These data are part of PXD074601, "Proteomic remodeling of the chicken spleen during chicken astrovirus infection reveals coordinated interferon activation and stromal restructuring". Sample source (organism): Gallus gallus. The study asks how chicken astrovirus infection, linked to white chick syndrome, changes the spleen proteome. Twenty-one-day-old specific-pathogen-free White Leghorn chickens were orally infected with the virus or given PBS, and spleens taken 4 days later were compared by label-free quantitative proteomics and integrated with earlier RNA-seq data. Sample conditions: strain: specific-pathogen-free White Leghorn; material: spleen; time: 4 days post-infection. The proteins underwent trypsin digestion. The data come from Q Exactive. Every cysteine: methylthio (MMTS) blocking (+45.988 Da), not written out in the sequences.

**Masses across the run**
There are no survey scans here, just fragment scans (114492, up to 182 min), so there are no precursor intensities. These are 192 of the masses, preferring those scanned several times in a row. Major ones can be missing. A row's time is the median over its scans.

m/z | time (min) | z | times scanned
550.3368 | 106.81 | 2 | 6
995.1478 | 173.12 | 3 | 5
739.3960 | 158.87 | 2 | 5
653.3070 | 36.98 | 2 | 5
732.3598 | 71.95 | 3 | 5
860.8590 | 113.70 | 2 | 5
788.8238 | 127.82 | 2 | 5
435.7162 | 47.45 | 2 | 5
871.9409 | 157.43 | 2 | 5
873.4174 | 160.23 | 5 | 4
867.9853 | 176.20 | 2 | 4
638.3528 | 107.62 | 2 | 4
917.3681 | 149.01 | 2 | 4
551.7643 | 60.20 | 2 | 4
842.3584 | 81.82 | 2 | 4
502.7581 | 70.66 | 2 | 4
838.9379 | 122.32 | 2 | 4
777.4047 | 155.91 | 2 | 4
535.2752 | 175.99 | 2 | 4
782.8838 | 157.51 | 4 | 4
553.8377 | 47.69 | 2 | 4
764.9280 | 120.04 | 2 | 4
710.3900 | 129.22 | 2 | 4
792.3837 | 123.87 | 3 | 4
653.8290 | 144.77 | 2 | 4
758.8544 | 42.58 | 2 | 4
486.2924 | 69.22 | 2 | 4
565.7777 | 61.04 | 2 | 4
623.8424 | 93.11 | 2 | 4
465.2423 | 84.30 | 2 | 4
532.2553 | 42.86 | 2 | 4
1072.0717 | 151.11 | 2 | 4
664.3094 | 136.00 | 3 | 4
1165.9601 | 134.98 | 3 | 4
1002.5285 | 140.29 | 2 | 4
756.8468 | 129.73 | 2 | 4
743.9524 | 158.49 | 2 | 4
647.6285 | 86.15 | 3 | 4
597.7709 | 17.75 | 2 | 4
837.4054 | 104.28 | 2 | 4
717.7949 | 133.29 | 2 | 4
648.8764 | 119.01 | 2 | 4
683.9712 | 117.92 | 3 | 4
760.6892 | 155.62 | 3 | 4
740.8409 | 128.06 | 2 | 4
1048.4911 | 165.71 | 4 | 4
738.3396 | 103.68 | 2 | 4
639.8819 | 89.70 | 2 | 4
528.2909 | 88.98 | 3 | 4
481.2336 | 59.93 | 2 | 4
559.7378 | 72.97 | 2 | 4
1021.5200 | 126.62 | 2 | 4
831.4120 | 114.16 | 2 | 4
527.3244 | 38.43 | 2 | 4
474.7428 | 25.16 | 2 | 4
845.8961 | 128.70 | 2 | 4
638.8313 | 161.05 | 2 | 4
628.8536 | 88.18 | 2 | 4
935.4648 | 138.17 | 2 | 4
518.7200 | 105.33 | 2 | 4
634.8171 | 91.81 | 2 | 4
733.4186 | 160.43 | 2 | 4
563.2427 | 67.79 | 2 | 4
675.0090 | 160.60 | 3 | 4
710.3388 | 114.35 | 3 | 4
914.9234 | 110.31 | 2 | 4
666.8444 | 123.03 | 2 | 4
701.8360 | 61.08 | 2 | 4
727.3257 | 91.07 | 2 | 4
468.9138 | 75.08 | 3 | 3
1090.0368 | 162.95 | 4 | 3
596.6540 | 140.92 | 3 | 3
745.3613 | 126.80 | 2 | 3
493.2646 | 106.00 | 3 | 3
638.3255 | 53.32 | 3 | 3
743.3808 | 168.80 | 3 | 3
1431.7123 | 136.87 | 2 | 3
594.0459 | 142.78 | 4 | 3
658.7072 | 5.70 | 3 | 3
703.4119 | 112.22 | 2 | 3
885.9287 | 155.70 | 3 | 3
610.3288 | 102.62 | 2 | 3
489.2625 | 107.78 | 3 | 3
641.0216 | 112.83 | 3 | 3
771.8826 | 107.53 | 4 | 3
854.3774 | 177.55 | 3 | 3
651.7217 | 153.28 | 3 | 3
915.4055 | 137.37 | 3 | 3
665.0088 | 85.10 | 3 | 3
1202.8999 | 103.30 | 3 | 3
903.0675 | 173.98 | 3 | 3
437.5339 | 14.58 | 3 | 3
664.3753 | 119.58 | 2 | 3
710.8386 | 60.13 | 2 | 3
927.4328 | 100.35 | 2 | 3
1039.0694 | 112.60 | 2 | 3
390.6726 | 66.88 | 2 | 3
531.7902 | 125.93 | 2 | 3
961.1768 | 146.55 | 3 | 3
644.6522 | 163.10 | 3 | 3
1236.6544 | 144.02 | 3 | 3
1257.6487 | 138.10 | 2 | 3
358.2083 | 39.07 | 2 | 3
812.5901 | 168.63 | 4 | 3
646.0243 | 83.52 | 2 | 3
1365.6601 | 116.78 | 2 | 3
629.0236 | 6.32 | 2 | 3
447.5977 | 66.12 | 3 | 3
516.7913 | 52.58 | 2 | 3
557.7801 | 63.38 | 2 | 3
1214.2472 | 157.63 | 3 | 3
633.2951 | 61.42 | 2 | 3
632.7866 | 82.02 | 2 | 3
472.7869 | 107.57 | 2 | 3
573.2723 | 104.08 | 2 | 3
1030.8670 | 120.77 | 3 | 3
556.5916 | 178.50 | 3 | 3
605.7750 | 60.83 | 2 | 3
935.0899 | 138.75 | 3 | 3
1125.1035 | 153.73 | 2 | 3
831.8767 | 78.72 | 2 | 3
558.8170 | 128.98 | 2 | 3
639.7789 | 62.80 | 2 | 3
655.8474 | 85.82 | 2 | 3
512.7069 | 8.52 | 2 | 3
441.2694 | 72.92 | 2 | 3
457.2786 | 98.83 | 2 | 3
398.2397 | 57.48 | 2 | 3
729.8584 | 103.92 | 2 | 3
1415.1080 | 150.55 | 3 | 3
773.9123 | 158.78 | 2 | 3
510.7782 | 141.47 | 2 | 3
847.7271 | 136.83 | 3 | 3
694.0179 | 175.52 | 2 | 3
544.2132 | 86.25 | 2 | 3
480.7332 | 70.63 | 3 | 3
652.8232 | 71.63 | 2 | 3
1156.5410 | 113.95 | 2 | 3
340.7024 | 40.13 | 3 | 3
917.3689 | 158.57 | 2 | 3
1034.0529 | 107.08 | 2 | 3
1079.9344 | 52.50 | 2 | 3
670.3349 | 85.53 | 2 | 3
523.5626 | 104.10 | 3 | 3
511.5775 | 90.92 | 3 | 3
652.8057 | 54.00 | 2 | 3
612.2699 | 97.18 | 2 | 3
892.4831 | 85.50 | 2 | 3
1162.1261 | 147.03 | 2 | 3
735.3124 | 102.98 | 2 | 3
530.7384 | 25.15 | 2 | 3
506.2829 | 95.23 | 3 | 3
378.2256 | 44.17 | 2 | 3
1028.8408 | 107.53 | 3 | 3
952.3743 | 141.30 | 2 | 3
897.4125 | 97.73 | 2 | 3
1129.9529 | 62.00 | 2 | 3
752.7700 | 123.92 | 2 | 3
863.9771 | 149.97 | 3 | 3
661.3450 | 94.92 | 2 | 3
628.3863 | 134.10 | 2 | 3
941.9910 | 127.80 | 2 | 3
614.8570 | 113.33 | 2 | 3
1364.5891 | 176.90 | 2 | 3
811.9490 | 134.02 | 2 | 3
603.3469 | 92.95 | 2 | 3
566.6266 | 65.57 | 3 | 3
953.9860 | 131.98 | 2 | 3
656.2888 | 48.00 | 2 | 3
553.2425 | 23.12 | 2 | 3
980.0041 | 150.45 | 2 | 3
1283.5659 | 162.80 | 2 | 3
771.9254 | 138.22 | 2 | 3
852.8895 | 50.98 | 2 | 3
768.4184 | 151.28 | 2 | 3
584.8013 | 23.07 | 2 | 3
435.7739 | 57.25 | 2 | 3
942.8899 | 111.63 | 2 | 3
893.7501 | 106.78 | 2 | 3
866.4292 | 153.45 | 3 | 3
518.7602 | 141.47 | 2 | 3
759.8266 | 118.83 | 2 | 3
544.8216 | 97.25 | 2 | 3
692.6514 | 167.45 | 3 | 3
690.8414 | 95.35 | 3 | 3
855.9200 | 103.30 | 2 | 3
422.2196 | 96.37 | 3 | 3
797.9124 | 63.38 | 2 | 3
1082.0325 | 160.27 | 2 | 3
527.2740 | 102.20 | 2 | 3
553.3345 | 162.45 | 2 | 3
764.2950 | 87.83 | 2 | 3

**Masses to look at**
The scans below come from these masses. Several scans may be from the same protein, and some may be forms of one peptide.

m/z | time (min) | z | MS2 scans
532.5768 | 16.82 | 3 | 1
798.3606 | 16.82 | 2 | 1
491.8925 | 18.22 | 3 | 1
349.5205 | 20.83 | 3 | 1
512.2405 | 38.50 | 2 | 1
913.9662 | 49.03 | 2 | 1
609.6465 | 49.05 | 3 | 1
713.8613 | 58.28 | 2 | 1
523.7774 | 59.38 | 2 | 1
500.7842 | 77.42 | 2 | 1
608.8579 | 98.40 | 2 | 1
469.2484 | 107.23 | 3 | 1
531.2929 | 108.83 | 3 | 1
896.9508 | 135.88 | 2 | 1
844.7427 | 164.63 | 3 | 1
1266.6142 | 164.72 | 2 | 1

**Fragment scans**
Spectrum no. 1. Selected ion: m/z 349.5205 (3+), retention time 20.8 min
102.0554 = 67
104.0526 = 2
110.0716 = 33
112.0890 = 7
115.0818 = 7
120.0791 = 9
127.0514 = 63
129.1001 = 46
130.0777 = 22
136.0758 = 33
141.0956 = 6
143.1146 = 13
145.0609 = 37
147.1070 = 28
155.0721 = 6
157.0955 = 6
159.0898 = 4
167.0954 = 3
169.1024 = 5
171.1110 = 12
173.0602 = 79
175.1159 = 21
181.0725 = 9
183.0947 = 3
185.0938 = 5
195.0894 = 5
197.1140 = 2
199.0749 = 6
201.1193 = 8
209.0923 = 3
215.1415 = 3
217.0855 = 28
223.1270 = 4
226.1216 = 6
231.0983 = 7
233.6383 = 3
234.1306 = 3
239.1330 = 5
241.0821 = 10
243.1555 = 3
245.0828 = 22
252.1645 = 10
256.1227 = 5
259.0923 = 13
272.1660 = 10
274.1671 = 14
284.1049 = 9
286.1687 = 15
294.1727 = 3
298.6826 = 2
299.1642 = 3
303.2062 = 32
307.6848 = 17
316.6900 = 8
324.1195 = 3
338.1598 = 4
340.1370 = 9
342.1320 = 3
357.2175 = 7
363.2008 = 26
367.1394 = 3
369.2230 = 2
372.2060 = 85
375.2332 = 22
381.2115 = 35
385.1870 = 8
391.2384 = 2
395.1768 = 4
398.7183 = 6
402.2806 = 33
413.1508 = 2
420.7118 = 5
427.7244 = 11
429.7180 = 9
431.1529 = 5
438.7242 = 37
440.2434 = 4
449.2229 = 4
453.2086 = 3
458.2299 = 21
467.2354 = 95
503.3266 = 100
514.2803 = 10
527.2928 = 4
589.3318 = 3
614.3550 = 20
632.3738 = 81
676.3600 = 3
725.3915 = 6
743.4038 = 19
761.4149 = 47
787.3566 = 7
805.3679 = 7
ID: KKVEEEER
Estimated confidence: 35%
Assignments: 102.0554 = E immonium | 112.0890 = R-17 immonium | 129.1001 = b2^2 | 175.1159 = y1 | 243.1555 = b4^2 | 299.1642 = b5-17^2 | 307.6848 = b5^2 | 363.2008 = b6-18^2 | 372.2060 = b6^2 | 427.7244 = b7-18^2 | 614.3550 = b5 | 725.3915 = b6-18 | 743.4038 = b6

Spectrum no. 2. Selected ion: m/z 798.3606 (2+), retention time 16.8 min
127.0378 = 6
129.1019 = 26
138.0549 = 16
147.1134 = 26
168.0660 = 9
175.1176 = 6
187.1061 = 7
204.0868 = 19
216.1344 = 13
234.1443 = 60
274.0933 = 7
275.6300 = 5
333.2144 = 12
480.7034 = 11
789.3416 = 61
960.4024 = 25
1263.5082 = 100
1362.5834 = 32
ID: REENTSNESTDVSK
Estimated confidence: 90%
Assignments: 129.1019 = y1-18 | 147.1134 = y1 | 187.1061 = internal-VS | 216.1344 = y2-18 | 234.1443 = y2 | 333.2144 = y3 | 480.7034 = b8^2 | 789.3416 = precursor-18^2 | 960.4024 = b8 | 1263.5082 = b11 | 1362.5834 = b12

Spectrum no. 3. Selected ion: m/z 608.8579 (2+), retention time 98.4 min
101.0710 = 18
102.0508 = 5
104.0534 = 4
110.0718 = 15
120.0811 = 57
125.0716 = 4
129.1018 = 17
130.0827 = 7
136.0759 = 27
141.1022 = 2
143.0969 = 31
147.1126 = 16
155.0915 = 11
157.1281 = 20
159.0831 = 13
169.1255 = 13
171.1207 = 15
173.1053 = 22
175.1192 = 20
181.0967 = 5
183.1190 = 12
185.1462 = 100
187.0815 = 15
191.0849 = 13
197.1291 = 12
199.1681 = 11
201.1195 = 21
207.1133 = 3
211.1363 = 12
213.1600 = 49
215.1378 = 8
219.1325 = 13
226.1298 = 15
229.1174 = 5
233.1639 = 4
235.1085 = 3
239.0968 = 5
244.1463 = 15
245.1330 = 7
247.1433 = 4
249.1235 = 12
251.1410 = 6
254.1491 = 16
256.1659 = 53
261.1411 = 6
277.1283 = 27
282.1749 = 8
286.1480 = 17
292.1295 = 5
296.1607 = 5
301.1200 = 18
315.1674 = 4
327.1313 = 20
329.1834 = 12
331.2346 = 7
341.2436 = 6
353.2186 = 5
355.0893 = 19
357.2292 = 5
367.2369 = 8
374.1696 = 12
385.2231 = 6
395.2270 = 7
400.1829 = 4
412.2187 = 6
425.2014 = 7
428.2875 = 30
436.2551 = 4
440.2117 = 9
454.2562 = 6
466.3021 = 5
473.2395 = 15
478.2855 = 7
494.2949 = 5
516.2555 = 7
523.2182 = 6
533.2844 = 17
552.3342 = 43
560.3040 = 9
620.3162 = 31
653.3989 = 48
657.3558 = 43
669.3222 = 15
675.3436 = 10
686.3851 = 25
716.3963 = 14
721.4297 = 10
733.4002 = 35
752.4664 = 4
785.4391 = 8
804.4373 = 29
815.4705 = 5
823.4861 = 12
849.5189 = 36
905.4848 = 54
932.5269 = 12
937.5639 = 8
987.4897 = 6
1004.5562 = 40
ID: LVVTALSPNFR
Estimated confidence: 99%
Assignments: 120.0811 = F immonium | 175.1192 = y1 | 213.1600 = b2 | 412.2187 = internal-LSPN | 466.3021 = b5-18 | 516.2555 = y4-17 | 533.2844 = y4 | 620.3162 = y5 | 733.4002 = y6 | 804.4373 = y7 | 905.4848 = y8 | 1004.5562 = y9

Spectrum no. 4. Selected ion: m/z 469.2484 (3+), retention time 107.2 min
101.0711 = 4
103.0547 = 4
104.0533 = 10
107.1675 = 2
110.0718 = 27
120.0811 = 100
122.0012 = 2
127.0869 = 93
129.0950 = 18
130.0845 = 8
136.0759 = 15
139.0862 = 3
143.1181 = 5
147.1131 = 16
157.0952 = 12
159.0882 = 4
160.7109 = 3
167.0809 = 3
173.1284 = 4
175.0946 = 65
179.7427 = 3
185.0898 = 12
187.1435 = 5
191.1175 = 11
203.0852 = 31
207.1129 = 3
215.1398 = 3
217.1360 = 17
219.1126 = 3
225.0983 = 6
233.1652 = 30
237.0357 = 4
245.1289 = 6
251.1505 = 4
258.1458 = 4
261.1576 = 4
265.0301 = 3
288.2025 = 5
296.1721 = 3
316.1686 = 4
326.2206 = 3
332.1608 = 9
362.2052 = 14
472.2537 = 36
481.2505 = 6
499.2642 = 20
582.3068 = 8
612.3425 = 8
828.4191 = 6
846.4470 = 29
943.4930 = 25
ID: AMLFPSFIHSQK
Estimated confidence: 99%
Assignments: 101.0711 = Q immonium | 104.0533 = M immonium | 110.0718 = H immonium | 120.0811 = F immonium | 130.0845 = y1-17 | 147.1131 = y1 | 203.0852 = b2 | 225.0983 = internal-HS | 233.1652 = internal-LF-28 | 245.1289 = internal-FP | 251.1505 = internal-IH | 258.1458 = y2-17 | 261.1576 = internal-LF | 316.1686 = b3 | 332.1608 = internal-FPS | 362.2052 = y3 | 472.2537 = y8^2 | 481.2505 = y4-18 | 499.2642 = y4 | 582.3068 = internal-PSFIH | 612.3425 = y5 | 846.4470 = y7 | 943.4930 = y8

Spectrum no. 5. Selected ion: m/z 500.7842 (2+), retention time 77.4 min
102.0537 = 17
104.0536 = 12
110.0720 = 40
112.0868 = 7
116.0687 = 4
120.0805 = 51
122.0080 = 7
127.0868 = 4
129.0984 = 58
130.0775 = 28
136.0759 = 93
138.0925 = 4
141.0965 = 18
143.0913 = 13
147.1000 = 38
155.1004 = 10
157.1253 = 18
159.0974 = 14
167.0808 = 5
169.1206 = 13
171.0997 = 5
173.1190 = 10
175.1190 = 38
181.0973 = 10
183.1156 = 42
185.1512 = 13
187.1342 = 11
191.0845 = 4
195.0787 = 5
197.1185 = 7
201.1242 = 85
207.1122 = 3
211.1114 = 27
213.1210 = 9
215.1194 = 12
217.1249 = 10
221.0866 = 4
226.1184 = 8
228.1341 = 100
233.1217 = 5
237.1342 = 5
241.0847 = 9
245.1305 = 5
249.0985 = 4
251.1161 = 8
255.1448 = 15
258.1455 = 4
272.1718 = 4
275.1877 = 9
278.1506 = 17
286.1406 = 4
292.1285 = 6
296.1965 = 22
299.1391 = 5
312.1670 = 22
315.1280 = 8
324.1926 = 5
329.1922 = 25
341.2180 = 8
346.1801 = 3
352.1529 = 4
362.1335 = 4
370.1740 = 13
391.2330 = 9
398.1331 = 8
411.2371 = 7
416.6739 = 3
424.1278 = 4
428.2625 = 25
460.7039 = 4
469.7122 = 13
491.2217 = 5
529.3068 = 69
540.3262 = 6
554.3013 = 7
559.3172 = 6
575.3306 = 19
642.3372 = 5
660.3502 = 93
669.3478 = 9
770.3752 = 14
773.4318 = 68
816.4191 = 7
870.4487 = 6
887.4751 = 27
ID: LNIMTVGPR
Estimated confidence: 99%
Assignments: 104.0536 = M immonium | 112.0868 = R-17 immonium | 175.1190 = y1 | 228.1341 = b2 | 255.1448 = y2-17 | 258.1455 = internal-TVG | 272.1718 = y2 | 312.1670 = y3-17 | 324.1926 = b3-17 | 329.1922 = y3 | 341.2180 = b3 | 346.1801 = internal-IMT | 411.2371 = y4-17 | 428.2625 = y4 | 529.3068 = y5 | 642.3372 = y6-18 | 660.3502 = y6 | 773.4318 = y7 | 870.4487 = y8-17 | 887.4751 = y8

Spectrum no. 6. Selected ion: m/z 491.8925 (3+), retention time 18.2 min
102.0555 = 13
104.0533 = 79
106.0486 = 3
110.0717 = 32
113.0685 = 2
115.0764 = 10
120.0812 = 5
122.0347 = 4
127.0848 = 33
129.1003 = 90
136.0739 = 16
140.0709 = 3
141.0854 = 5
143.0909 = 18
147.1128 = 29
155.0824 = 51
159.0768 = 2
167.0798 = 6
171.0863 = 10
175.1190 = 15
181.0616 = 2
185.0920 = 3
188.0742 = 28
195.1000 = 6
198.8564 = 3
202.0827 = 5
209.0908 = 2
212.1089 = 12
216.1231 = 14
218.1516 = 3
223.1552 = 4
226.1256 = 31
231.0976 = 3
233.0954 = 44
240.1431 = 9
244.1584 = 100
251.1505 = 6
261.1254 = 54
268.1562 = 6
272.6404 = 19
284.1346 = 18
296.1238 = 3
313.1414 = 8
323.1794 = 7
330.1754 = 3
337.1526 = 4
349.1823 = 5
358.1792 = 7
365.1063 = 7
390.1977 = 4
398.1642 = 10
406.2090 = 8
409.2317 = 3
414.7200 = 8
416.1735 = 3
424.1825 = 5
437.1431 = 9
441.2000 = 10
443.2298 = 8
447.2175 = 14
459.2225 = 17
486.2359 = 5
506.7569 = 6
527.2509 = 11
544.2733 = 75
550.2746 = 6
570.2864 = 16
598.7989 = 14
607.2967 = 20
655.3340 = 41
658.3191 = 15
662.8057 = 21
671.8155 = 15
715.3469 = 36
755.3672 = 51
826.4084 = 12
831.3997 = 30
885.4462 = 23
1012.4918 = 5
ID: MENSKEPNPGENK
Estimated confidence: 99%
Assignments: 102.0555 = E immonium | 104.0533 = M immonium | 147.1128 = y1 | 233.0954 = a2 | 272.6404 = y5^2 | 330.1754 = internal-NSK | 390.1977 = y3 | 398.1642 = internal-NPGE | 447.2175 = y4 | 459.2225 = internal-ENSK | 506.7569 = y9^2 | 527.2509 = y5-17 | 544.2733 = y5 | 550.2746 = y10^2 | 607.2967 = y11^2 | 658.3191 = y6 | 662.8057 = y12-18^2 | 671.8155 = y12^2 | 755.3672 = y7

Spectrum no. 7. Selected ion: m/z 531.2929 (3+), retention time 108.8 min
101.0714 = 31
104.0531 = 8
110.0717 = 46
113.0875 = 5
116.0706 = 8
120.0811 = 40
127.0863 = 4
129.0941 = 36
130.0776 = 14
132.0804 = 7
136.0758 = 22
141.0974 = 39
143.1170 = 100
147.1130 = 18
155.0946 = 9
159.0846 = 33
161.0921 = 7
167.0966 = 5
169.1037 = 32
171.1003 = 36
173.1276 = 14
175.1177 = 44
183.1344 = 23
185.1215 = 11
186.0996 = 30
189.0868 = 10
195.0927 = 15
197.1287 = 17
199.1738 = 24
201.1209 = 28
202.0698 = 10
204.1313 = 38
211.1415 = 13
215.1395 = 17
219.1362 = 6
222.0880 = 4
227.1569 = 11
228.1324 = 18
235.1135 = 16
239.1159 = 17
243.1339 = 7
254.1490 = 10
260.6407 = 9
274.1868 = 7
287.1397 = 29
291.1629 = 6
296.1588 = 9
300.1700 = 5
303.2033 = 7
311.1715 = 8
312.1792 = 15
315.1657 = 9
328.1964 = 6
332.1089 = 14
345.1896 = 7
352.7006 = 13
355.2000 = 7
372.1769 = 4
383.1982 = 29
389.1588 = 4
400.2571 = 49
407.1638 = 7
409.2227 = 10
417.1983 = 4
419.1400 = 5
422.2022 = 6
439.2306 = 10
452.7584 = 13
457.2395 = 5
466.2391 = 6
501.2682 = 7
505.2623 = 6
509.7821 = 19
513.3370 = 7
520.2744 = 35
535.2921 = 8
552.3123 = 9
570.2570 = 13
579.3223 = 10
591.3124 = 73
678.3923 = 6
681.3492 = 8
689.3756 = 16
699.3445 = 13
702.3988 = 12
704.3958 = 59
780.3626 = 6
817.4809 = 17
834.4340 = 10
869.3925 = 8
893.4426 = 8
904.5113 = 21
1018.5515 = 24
ID: IWPHGDYPLIPVGK
Estimated confidence: 99%
Assignments: 110.0717 = H immonium | 136.0758 = Y immonium | 147.1130 = y1 | 204.1313 = y2 | 296.1588 = b5^2 | 300.1700 = b2 | 303.2033 = y3 | 400.2571 = y4 | 513.3370 = y5 | 591.3124 = b5 | 869.3925 = b7
Probable co-eluting peptide: GLTGQLSTDDLNSLIAHAHR, charge 4, m/z 530.53; its peaks: 175.1177 = y1 | 312.1792 = y2 | 457.2395 = b5 | 520.2744 = y4 | 704.3958 = y6 | 817.4809 = y7 | 904.5113 = y8 | 1018.5515 = y9

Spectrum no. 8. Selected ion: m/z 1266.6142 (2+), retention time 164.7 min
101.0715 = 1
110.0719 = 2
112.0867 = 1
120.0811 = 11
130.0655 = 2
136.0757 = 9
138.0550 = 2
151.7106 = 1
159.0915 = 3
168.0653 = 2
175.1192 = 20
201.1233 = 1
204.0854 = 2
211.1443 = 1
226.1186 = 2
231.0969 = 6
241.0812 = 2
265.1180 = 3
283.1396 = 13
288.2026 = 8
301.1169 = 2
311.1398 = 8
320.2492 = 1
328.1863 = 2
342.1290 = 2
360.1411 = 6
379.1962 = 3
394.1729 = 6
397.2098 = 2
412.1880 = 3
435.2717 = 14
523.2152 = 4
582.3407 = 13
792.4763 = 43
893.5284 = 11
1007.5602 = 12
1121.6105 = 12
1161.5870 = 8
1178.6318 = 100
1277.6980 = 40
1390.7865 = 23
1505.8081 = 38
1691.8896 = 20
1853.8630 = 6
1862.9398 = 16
ID: FYTEEGNWDLVGNNTPIFFIR
Estimated confidence: 99%
Assignments: 112.0867 = R-17 immonium | 120.0811 = F immonium | 136.0757 = Y immonium | 159.0915 = W immonium | 175.1192 = y1 | 211.1443 = internal-PI | 231.0969 = internal-TE | 265.1180 = internal-YT | 288.2026 = y2 | 301.1169 = internal-EGN | 311.1398 = b2 | 328.1863 = internal-DLV | 342.1290 = internal-TEE-18 | 360.1411 = internal-TEE | 394.1729 = b3-18 | 412.1880 = b3 | 435.2717 = y3 | 523.2152 = b4-18 | 582.3407 = y4 | 792.4763 = y6 | 893.5284 = y7 | 1007.5602 = y8 | 1121.6105 = y9 | 1178.6318 = y10 | 1277.6980 = y11 | 1390.7865 = y12 | 1505.8081 = y13 | 1691.8896 = y14 | 1862.9398 = y16

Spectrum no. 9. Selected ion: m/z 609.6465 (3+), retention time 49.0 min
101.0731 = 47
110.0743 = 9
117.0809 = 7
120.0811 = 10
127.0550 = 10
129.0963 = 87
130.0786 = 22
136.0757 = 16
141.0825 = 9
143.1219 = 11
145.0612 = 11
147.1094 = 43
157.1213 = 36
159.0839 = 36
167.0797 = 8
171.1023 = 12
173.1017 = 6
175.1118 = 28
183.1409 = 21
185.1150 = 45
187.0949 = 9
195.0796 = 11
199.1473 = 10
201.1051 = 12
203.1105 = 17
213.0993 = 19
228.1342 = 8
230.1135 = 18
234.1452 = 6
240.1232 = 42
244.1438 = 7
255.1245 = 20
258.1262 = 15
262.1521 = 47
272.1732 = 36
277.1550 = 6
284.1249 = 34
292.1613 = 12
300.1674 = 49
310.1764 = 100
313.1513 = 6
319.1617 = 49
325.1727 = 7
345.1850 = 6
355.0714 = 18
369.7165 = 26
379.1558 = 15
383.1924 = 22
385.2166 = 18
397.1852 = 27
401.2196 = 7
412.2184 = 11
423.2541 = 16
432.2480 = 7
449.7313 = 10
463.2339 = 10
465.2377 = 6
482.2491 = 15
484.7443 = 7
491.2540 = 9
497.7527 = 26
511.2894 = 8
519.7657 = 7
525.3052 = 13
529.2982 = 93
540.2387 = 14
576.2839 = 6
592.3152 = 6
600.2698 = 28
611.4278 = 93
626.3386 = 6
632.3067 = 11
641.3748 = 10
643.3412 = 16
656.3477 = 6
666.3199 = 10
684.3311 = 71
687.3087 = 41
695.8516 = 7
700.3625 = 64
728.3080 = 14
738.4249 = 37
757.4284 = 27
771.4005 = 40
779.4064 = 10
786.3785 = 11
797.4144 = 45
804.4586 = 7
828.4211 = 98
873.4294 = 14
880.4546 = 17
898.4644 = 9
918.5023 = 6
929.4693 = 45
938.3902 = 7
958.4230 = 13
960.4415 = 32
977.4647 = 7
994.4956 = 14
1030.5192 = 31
ID: GSQKPDALTTGAGNPIGDK
Estimated confidence: 99%
Assignments: 145.0612 = b2 | 230.1135 = internal-TGA | 284.1249 = internal-PDA | 319.1617 = y3 | 383.1924 = internal-PIGD | 412.2184 = internal-KPDA | 432.2480 = y4 | 449.7313 = b9^2 | 465.2377 = y10^2 | 491.2540 = b10-18^2 | 511.2894 = y5-18 | 519.7657 = b11-18^2 | 529.2982 = y5 | 643.3412 = y6 | 666.3199 = b7-18 | 684.3311 = b7 | 700.3625 = y7 | 771.4005 = y8 | 779.4064 = b8-18 | 797.4144 = b8 | 828.4211 = y9 | 880.4546 = b9-18 | 898.4644 = b9 | 929.4693 = y10 | 1030.5192 = y11

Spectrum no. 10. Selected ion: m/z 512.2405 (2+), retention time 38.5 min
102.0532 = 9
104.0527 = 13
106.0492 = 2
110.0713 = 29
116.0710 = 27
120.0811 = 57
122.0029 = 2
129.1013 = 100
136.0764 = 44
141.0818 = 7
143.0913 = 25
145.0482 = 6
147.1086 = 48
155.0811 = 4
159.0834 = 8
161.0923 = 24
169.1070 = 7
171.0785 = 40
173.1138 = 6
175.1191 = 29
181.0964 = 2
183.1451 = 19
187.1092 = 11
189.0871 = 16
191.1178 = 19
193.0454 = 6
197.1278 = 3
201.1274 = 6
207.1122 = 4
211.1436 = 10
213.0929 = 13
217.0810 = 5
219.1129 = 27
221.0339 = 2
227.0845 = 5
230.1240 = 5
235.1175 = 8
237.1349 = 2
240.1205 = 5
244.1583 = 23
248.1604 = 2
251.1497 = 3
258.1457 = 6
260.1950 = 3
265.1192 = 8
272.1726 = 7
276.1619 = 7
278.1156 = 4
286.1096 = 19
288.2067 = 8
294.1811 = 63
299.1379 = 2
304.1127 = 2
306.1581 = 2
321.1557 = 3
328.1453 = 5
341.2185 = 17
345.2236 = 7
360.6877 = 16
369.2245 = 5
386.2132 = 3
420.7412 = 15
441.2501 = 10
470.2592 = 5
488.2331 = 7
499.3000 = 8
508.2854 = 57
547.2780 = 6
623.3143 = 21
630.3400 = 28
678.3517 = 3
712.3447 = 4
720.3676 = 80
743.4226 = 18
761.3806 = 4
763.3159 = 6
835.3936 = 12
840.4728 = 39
ID: STDPDYGIR
Estimated confidence: 99%
Assignments: 136.0764 = Y immonium | 161.0923 = a2 | 171.0785 = b2-18 | 175.1191 = y1 | 189.0871 = b2 | 288.2067 = y2 | 304.1127 = b3 | 345.2236 = y3 | 360.6877 = y6^2 | 508.2854 = y4 | 623.3143 = y5 | 720.3676 = y6 | 835.3936 = y7

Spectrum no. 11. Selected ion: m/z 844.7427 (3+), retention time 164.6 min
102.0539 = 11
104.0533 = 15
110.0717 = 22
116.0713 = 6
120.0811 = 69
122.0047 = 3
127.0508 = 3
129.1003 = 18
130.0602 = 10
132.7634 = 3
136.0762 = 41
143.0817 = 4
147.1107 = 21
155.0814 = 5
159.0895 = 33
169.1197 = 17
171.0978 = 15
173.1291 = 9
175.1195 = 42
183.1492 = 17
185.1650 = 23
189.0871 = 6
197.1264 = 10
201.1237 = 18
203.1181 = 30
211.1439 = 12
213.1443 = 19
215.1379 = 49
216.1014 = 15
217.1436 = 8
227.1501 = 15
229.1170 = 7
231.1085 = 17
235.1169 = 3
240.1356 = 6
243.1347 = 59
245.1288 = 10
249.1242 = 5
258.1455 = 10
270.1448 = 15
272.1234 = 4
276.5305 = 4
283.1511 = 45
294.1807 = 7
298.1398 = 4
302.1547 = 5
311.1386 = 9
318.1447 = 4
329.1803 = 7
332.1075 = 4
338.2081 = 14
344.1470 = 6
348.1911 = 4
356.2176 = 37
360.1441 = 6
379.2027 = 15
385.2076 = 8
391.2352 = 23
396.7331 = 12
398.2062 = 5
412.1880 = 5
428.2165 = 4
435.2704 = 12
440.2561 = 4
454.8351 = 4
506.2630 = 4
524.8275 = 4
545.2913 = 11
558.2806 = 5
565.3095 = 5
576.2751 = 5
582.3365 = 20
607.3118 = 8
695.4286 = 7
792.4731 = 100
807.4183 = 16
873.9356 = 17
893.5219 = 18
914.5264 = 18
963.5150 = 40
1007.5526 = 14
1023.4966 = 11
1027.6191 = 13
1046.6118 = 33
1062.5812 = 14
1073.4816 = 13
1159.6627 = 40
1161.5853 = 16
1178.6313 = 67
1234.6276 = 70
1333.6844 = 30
The same neutral mass as scan 8, in a different charge state and at about the same time. The peaks in common include scan 8's b3, y1, y3, y4, y6, y7, y8 and y10.
ID: FYTEEGNWDLVGNNTPIFFIR
Estimated confidence: 99%
Assignments: 102.0539 = E immonium | 120.0811 = F immonium | 136.0762 = Y immonium | 159.0895 = W immonium | 175.1195 = y1 | 311.1386 = b2 | 385.2076 = internal-DLVG | 412.1880 = b3 | 435.2704 = y3 | 565.3095 = y4-17 | 582.3365 = y4 | 695.4286 = y5 | 792.4731 = y6 | 893.5219 = y7 | 1007.5526 = y8 | 1161.5853 = y10-17 | 1178.6313 = y10
Probable co-eluting peptide: EILVGDVGVTVTDPFK, charge 2, m/z 844.96; its peaks: 147.1107 = y1 | 243.1347 = b2 | 294.1807 = y2 | 356.2176 = b3 | 391.2352 = y3 | 506.2630 = y4 | 607.3118 = y5 | 807.4183 = y7 | 963.5150 = y9 | 1062.5812 = y10 | 1234.6276 = y12

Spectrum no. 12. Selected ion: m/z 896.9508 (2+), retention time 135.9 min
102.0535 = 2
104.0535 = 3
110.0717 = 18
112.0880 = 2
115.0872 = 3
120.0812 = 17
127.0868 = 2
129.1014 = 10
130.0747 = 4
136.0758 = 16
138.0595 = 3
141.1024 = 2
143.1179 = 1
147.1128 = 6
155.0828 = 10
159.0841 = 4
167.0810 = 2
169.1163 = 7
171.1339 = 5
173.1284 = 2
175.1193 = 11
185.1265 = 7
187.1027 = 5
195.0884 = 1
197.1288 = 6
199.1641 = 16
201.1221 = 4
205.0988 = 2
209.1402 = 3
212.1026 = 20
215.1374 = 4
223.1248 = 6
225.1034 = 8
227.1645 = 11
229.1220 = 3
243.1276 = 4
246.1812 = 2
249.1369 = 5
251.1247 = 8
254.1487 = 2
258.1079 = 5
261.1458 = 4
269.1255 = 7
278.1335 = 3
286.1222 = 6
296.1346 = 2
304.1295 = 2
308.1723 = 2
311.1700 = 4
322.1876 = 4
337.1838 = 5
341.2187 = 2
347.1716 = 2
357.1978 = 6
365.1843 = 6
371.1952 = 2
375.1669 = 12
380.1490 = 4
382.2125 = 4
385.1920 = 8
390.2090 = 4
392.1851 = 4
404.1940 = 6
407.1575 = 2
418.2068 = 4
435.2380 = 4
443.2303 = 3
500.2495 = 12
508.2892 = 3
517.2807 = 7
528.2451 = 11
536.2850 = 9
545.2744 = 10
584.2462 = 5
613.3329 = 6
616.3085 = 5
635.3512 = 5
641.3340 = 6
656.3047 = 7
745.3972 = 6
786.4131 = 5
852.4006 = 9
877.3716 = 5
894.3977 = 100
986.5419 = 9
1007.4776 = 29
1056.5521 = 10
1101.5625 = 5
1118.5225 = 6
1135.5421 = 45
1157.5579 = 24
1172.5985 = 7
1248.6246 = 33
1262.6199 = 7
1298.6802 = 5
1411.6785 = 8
ID: LGPNYLQIPVNCPYR
Estimated confidence: 99%
Assignments: 112.0880 = R-17 immonium | 127.0868 = internal-GP-28 | 136.0758 = Y immonium | 143.1179 = a2 | 155.0828 = internal-GP | 175.1193 = y1 | 197.1288 = internal-PV | 212.1026 = internal-PN | 269.1255 = internal-GPN | 311.1700 = internal-PVN | 365.1843 = b4-17 | 375.1669 = internal-PNY | 382.2125 = b4 | 418.2068 = y3-17 | 435.2380 = y3 | 517.2807 = a5 | 528.2451 = b5-17 | 545.2744 = b5 | 616.3085 = y10-17^2 | 641.3340 = b6-17 | 786.4131 = b7 | 877.3716 = y7-17 | 894.3977 = y7 | 1007.4776 = y8 | 1118.5225 = y9-17 | 1135.5421 = y9 | 1248.6246 = y10 | 1411.6785 = y11

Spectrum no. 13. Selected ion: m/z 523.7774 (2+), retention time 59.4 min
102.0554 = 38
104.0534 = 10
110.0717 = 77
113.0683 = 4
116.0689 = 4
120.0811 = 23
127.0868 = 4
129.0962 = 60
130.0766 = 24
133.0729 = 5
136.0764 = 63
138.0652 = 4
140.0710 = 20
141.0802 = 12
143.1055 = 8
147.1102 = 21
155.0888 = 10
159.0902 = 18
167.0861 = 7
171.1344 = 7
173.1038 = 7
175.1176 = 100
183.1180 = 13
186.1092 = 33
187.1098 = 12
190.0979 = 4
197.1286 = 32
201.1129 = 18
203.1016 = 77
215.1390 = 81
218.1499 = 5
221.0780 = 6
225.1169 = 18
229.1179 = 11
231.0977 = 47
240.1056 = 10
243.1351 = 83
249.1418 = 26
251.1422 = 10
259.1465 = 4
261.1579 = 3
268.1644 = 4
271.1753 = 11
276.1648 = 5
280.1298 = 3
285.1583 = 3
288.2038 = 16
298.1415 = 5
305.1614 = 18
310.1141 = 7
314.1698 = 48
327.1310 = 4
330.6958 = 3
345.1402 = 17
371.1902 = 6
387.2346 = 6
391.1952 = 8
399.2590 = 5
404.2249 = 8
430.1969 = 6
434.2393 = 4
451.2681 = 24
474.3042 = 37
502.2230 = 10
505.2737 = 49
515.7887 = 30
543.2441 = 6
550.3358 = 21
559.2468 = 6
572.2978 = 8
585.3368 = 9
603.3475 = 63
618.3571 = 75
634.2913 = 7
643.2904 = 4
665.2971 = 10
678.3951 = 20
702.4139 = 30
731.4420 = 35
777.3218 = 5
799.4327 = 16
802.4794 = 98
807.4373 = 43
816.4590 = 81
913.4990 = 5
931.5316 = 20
ID: TENVESVLR
Estimated confidence: 99%
Assignments: 102.0554 = E immonium | 175.1176 = y1 | 203.1016 = a2 | 231.0977 = b2 | 271.1753 = y2-17 | 288.2038 = y2 | 327.1310 = b3-18 | 345.1402 = b3 | 430.1969 = internal-NVES | 474.3042 = y4 | 585.3368 = y5-18 | 603.3475 = y5 | 702.4139 = y6 | 799.4327 = y7-17 | 816.4590 = y7
Probable co-eluting peptide: LEALITQTR, charge 2, m/z 522.81; its peaks: 243.1351 = b2 | 276.1648 = y2 | 314.1698 = b3 | 404.2249 = y3 | 505.2737 = y4 | 618.3571 = y5 | 731.4420 = y6 | 802.4794 = y7

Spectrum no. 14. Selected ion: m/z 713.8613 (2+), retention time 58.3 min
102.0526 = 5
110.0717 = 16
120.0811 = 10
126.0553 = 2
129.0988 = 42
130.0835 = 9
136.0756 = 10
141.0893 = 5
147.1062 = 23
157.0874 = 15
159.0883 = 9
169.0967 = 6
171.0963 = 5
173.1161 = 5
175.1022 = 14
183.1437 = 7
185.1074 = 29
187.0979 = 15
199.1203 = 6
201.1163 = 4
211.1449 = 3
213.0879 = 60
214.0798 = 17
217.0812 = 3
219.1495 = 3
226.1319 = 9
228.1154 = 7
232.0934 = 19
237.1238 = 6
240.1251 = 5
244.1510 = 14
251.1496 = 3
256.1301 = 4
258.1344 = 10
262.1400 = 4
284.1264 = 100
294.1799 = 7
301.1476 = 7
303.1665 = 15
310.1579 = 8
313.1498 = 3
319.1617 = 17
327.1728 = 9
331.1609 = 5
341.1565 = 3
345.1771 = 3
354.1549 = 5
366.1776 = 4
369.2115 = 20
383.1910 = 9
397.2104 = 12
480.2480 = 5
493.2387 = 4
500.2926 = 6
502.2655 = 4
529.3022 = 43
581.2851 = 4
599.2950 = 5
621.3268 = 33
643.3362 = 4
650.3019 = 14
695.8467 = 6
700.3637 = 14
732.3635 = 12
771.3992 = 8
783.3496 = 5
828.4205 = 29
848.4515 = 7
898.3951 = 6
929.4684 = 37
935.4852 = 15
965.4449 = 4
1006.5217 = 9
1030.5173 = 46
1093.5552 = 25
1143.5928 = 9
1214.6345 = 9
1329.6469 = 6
Against scan 9, the neutral mass is about 400.21 Da lighter. Shared peaks include that scan's y3, y5, y6, y7, y8, y9, y10 and y11. Shifted by that mass: scan 9's b7 to 284.1264 (b3 here), b8 to 397.2104 (b4 here).
ID: PDALTTGAGNPIGDK
Estimated confidence: 99%
Assignments: 211.1449 = internal-PI | 213.0879 = b2 | 256.1301 = a3 | 262.1400 = y2 | 284.1264 = b3 | 301.1476 = y3-18 | 319.1617 = y3 | 331.1609 = internal-TTGA | 369.2115 = a4 | 383.1910 = internal-PIGD | 397.2104 = b4 | 480.2480 = b5-18 | 529.3022 = y5 | 581.2851 = b6-18 | 599.2950 = b6 | 643.3362 = y6 | 700.3637 = y7 | 771.3992 = y8 | 828.4205 = y9 | 929.4684 = y10 | 1030.5173 = y11 | 1143.5928 = y12 | 1214.6345 = y13 | 1329.6469 = y14

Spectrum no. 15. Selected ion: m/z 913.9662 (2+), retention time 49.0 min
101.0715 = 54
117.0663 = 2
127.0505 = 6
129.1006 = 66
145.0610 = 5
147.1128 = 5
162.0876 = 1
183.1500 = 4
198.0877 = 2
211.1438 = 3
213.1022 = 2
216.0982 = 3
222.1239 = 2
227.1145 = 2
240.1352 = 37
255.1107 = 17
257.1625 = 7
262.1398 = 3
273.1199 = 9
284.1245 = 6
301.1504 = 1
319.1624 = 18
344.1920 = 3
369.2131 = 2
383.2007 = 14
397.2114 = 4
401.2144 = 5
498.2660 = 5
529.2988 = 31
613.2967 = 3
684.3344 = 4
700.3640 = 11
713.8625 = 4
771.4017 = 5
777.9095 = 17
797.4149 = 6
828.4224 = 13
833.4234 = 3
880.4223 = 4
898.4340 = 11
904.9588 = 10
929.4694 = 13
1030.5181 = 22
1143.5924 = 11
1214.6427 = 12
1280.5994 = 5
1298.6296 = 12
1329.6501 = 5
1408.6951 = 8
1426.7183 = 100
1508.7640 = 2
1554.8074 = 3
The same neutral mass as scan 9, in a different charge state and at about the same time. Recurring here: that scan's b8, y3, y5, y7, y8, y9, y10 and y11.
ID: GSQKPDALTTGAGNPIGDK
Estimated confidence: 99%
Assignments: 101.0715 = Q immonium | 117.0663 = a2 | 127.0505 = b2-18 | 129.1006 = y1-18 | 145.0610 = b2 | 147.1128 = y1 | 183.1500 = internal-PI-28 | 198.0877 = internal-SQ-18 | 211.1438 = internal-PI | 216.0982 = internal-SQ | 255.1107 = b3-18 | 257.1625 = internal-QK | 262.1398 = y2 | 273.1199 = b3 | 284.1245 = internal-PDA | 301.1504 = y3-18 | 319.1624 = y3 | 344.1920 = internal-SQK | 383.2007 = b4-18 | 397.2114 = internal-PDAL | 401.2144 = b4 | 498.2660 = b5 | 529.2988 = y5 | 613.2967 = b6 | 684.3344 = b7 | 700.3640 = y7 | 713.8625 = y15^2 | 771.4017 = y8 | 777.9095 = y16^2 | 797.4149 = b8 | 828.4224 = y9 | 833.4234 = y17-17^2 | 904.9588 = precursor-18^2 | 929.4694 = y10 | 1030.5181 = y11 | 1143.5924 = y12 | 1214.6427 = y13 | 1298.6296 = b14 | 1408.6951 = y15-18 | 1426.7183 = y15 | 1508.7640 = b16 | 1554.8074 = y16

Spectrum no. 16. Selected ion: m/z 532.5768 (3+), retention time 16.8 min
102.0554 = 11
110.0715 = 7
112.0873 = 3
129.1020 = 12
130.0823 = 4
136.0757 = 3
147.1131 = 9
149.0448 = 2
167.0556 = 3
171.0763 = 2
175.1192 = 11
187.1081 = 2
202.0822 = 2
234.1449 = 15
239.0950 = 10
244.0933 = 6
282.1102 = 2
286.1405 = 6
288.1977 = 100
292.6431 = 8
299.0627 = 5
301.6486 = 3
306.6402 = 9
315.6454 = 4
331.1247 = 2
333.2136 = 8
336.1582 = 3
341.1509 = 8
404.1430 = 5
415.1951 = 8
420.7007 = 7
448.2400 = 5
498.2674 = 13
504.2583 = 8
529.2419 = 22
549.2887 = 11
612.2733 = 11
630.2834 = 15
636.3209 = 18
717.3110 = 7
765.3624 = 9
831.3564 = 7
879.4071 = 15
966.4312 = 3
The same neutral mass as scan 2, at another charge and at about the same time. Recurring here: that scan's y1, y2 and y3.
ID: REENTSNESTDVSK
Estimated confidence: 99%
Assignments: 102.0554 = E immonium | 112.0873 = R-17 immonium | 129.1020 = y1-18 | 147.1131 = y1 | 187.1081 = internal-VS | 202.0822 = internal-SN | 234.1449 = y2 | 244.0933 = internal-EN | 306.6402 = b5-18^2 | 315.6454 = b5^2 | 331.1247 = internal-SNE | 333.2136 = y3 | 415.1951 = b3 | 448.2400 = y4 | 529.2419 = b4 | 549.2887 = y5 | 612.2733 = b5-18 | 630.2834 = b5 | 636.3209 = y6 | 717.3110 = b6 | 765.3624 = y7 | 831.3564 = b7 | 879.4071 = y8 | 966.4312 = y9

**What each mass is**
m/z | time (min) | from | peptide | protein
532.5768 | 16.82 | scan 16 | REENTSNESTDVSK | EP300
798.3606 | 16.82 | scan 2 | REENTSNESTDVSK | EP300
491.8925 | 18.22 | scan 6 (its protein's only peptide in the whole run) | MENSKEPNPGENK | Phosphodiesterase (A0A8V0ZHM1) (rests on one peptide)
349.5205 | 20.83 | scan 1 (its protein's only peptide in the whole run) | KKVEEEER (only a guess) | CHD2, if the peptide is right (rests on one peptide)
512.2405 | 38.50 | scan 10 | STDPDYGIR | CAT
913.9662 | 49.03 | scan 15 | GSQKPDALTTGAGNPIGDK | CAT
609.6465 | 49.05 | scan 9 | GSQKPDALTTGAGNPIGDK | CAT
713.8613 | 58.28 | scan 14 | PDALTTGAGNPIGDK | CAT
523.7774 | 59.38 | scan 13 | TENVESVLR | ZADH2
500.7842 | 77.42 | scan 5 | LNIMTVGPR | CAT
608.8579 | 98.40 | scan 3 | LVVTALSPNFR | ZADH2
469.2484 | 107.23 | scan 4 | AMLFPSFIHSQK | CAT
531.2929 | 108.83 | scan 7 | IWPHGDYPLIPVGK | CAT
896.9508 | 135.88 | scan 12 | LGPNYLQIPVNCPYR | CAT
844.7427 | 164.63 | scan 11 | FYTEEGNWDLVGNNTPIFFIR | CAT
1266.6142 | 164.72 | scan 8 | FYTEEGNWDLVGNNTPIFFIR | CAT

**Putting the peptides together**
- Scans 3 and 13: 2 peptides of 15-oxoprostaglandin 13-reductase (ZADH2, A0A8V0X9H6). These scans cover residues 53-63 and 243-251 of its 394 residues.
- Scans 4, 5, 7, 8, 9, 10, 11, 12, 14 and 15: 8 peptides of Catalase (CAT, A0A8V0ZVL2). These scans cover residues 20-47, 136-156, 158-169, 255-263, 304-317 and 368-382 of its 530 residues.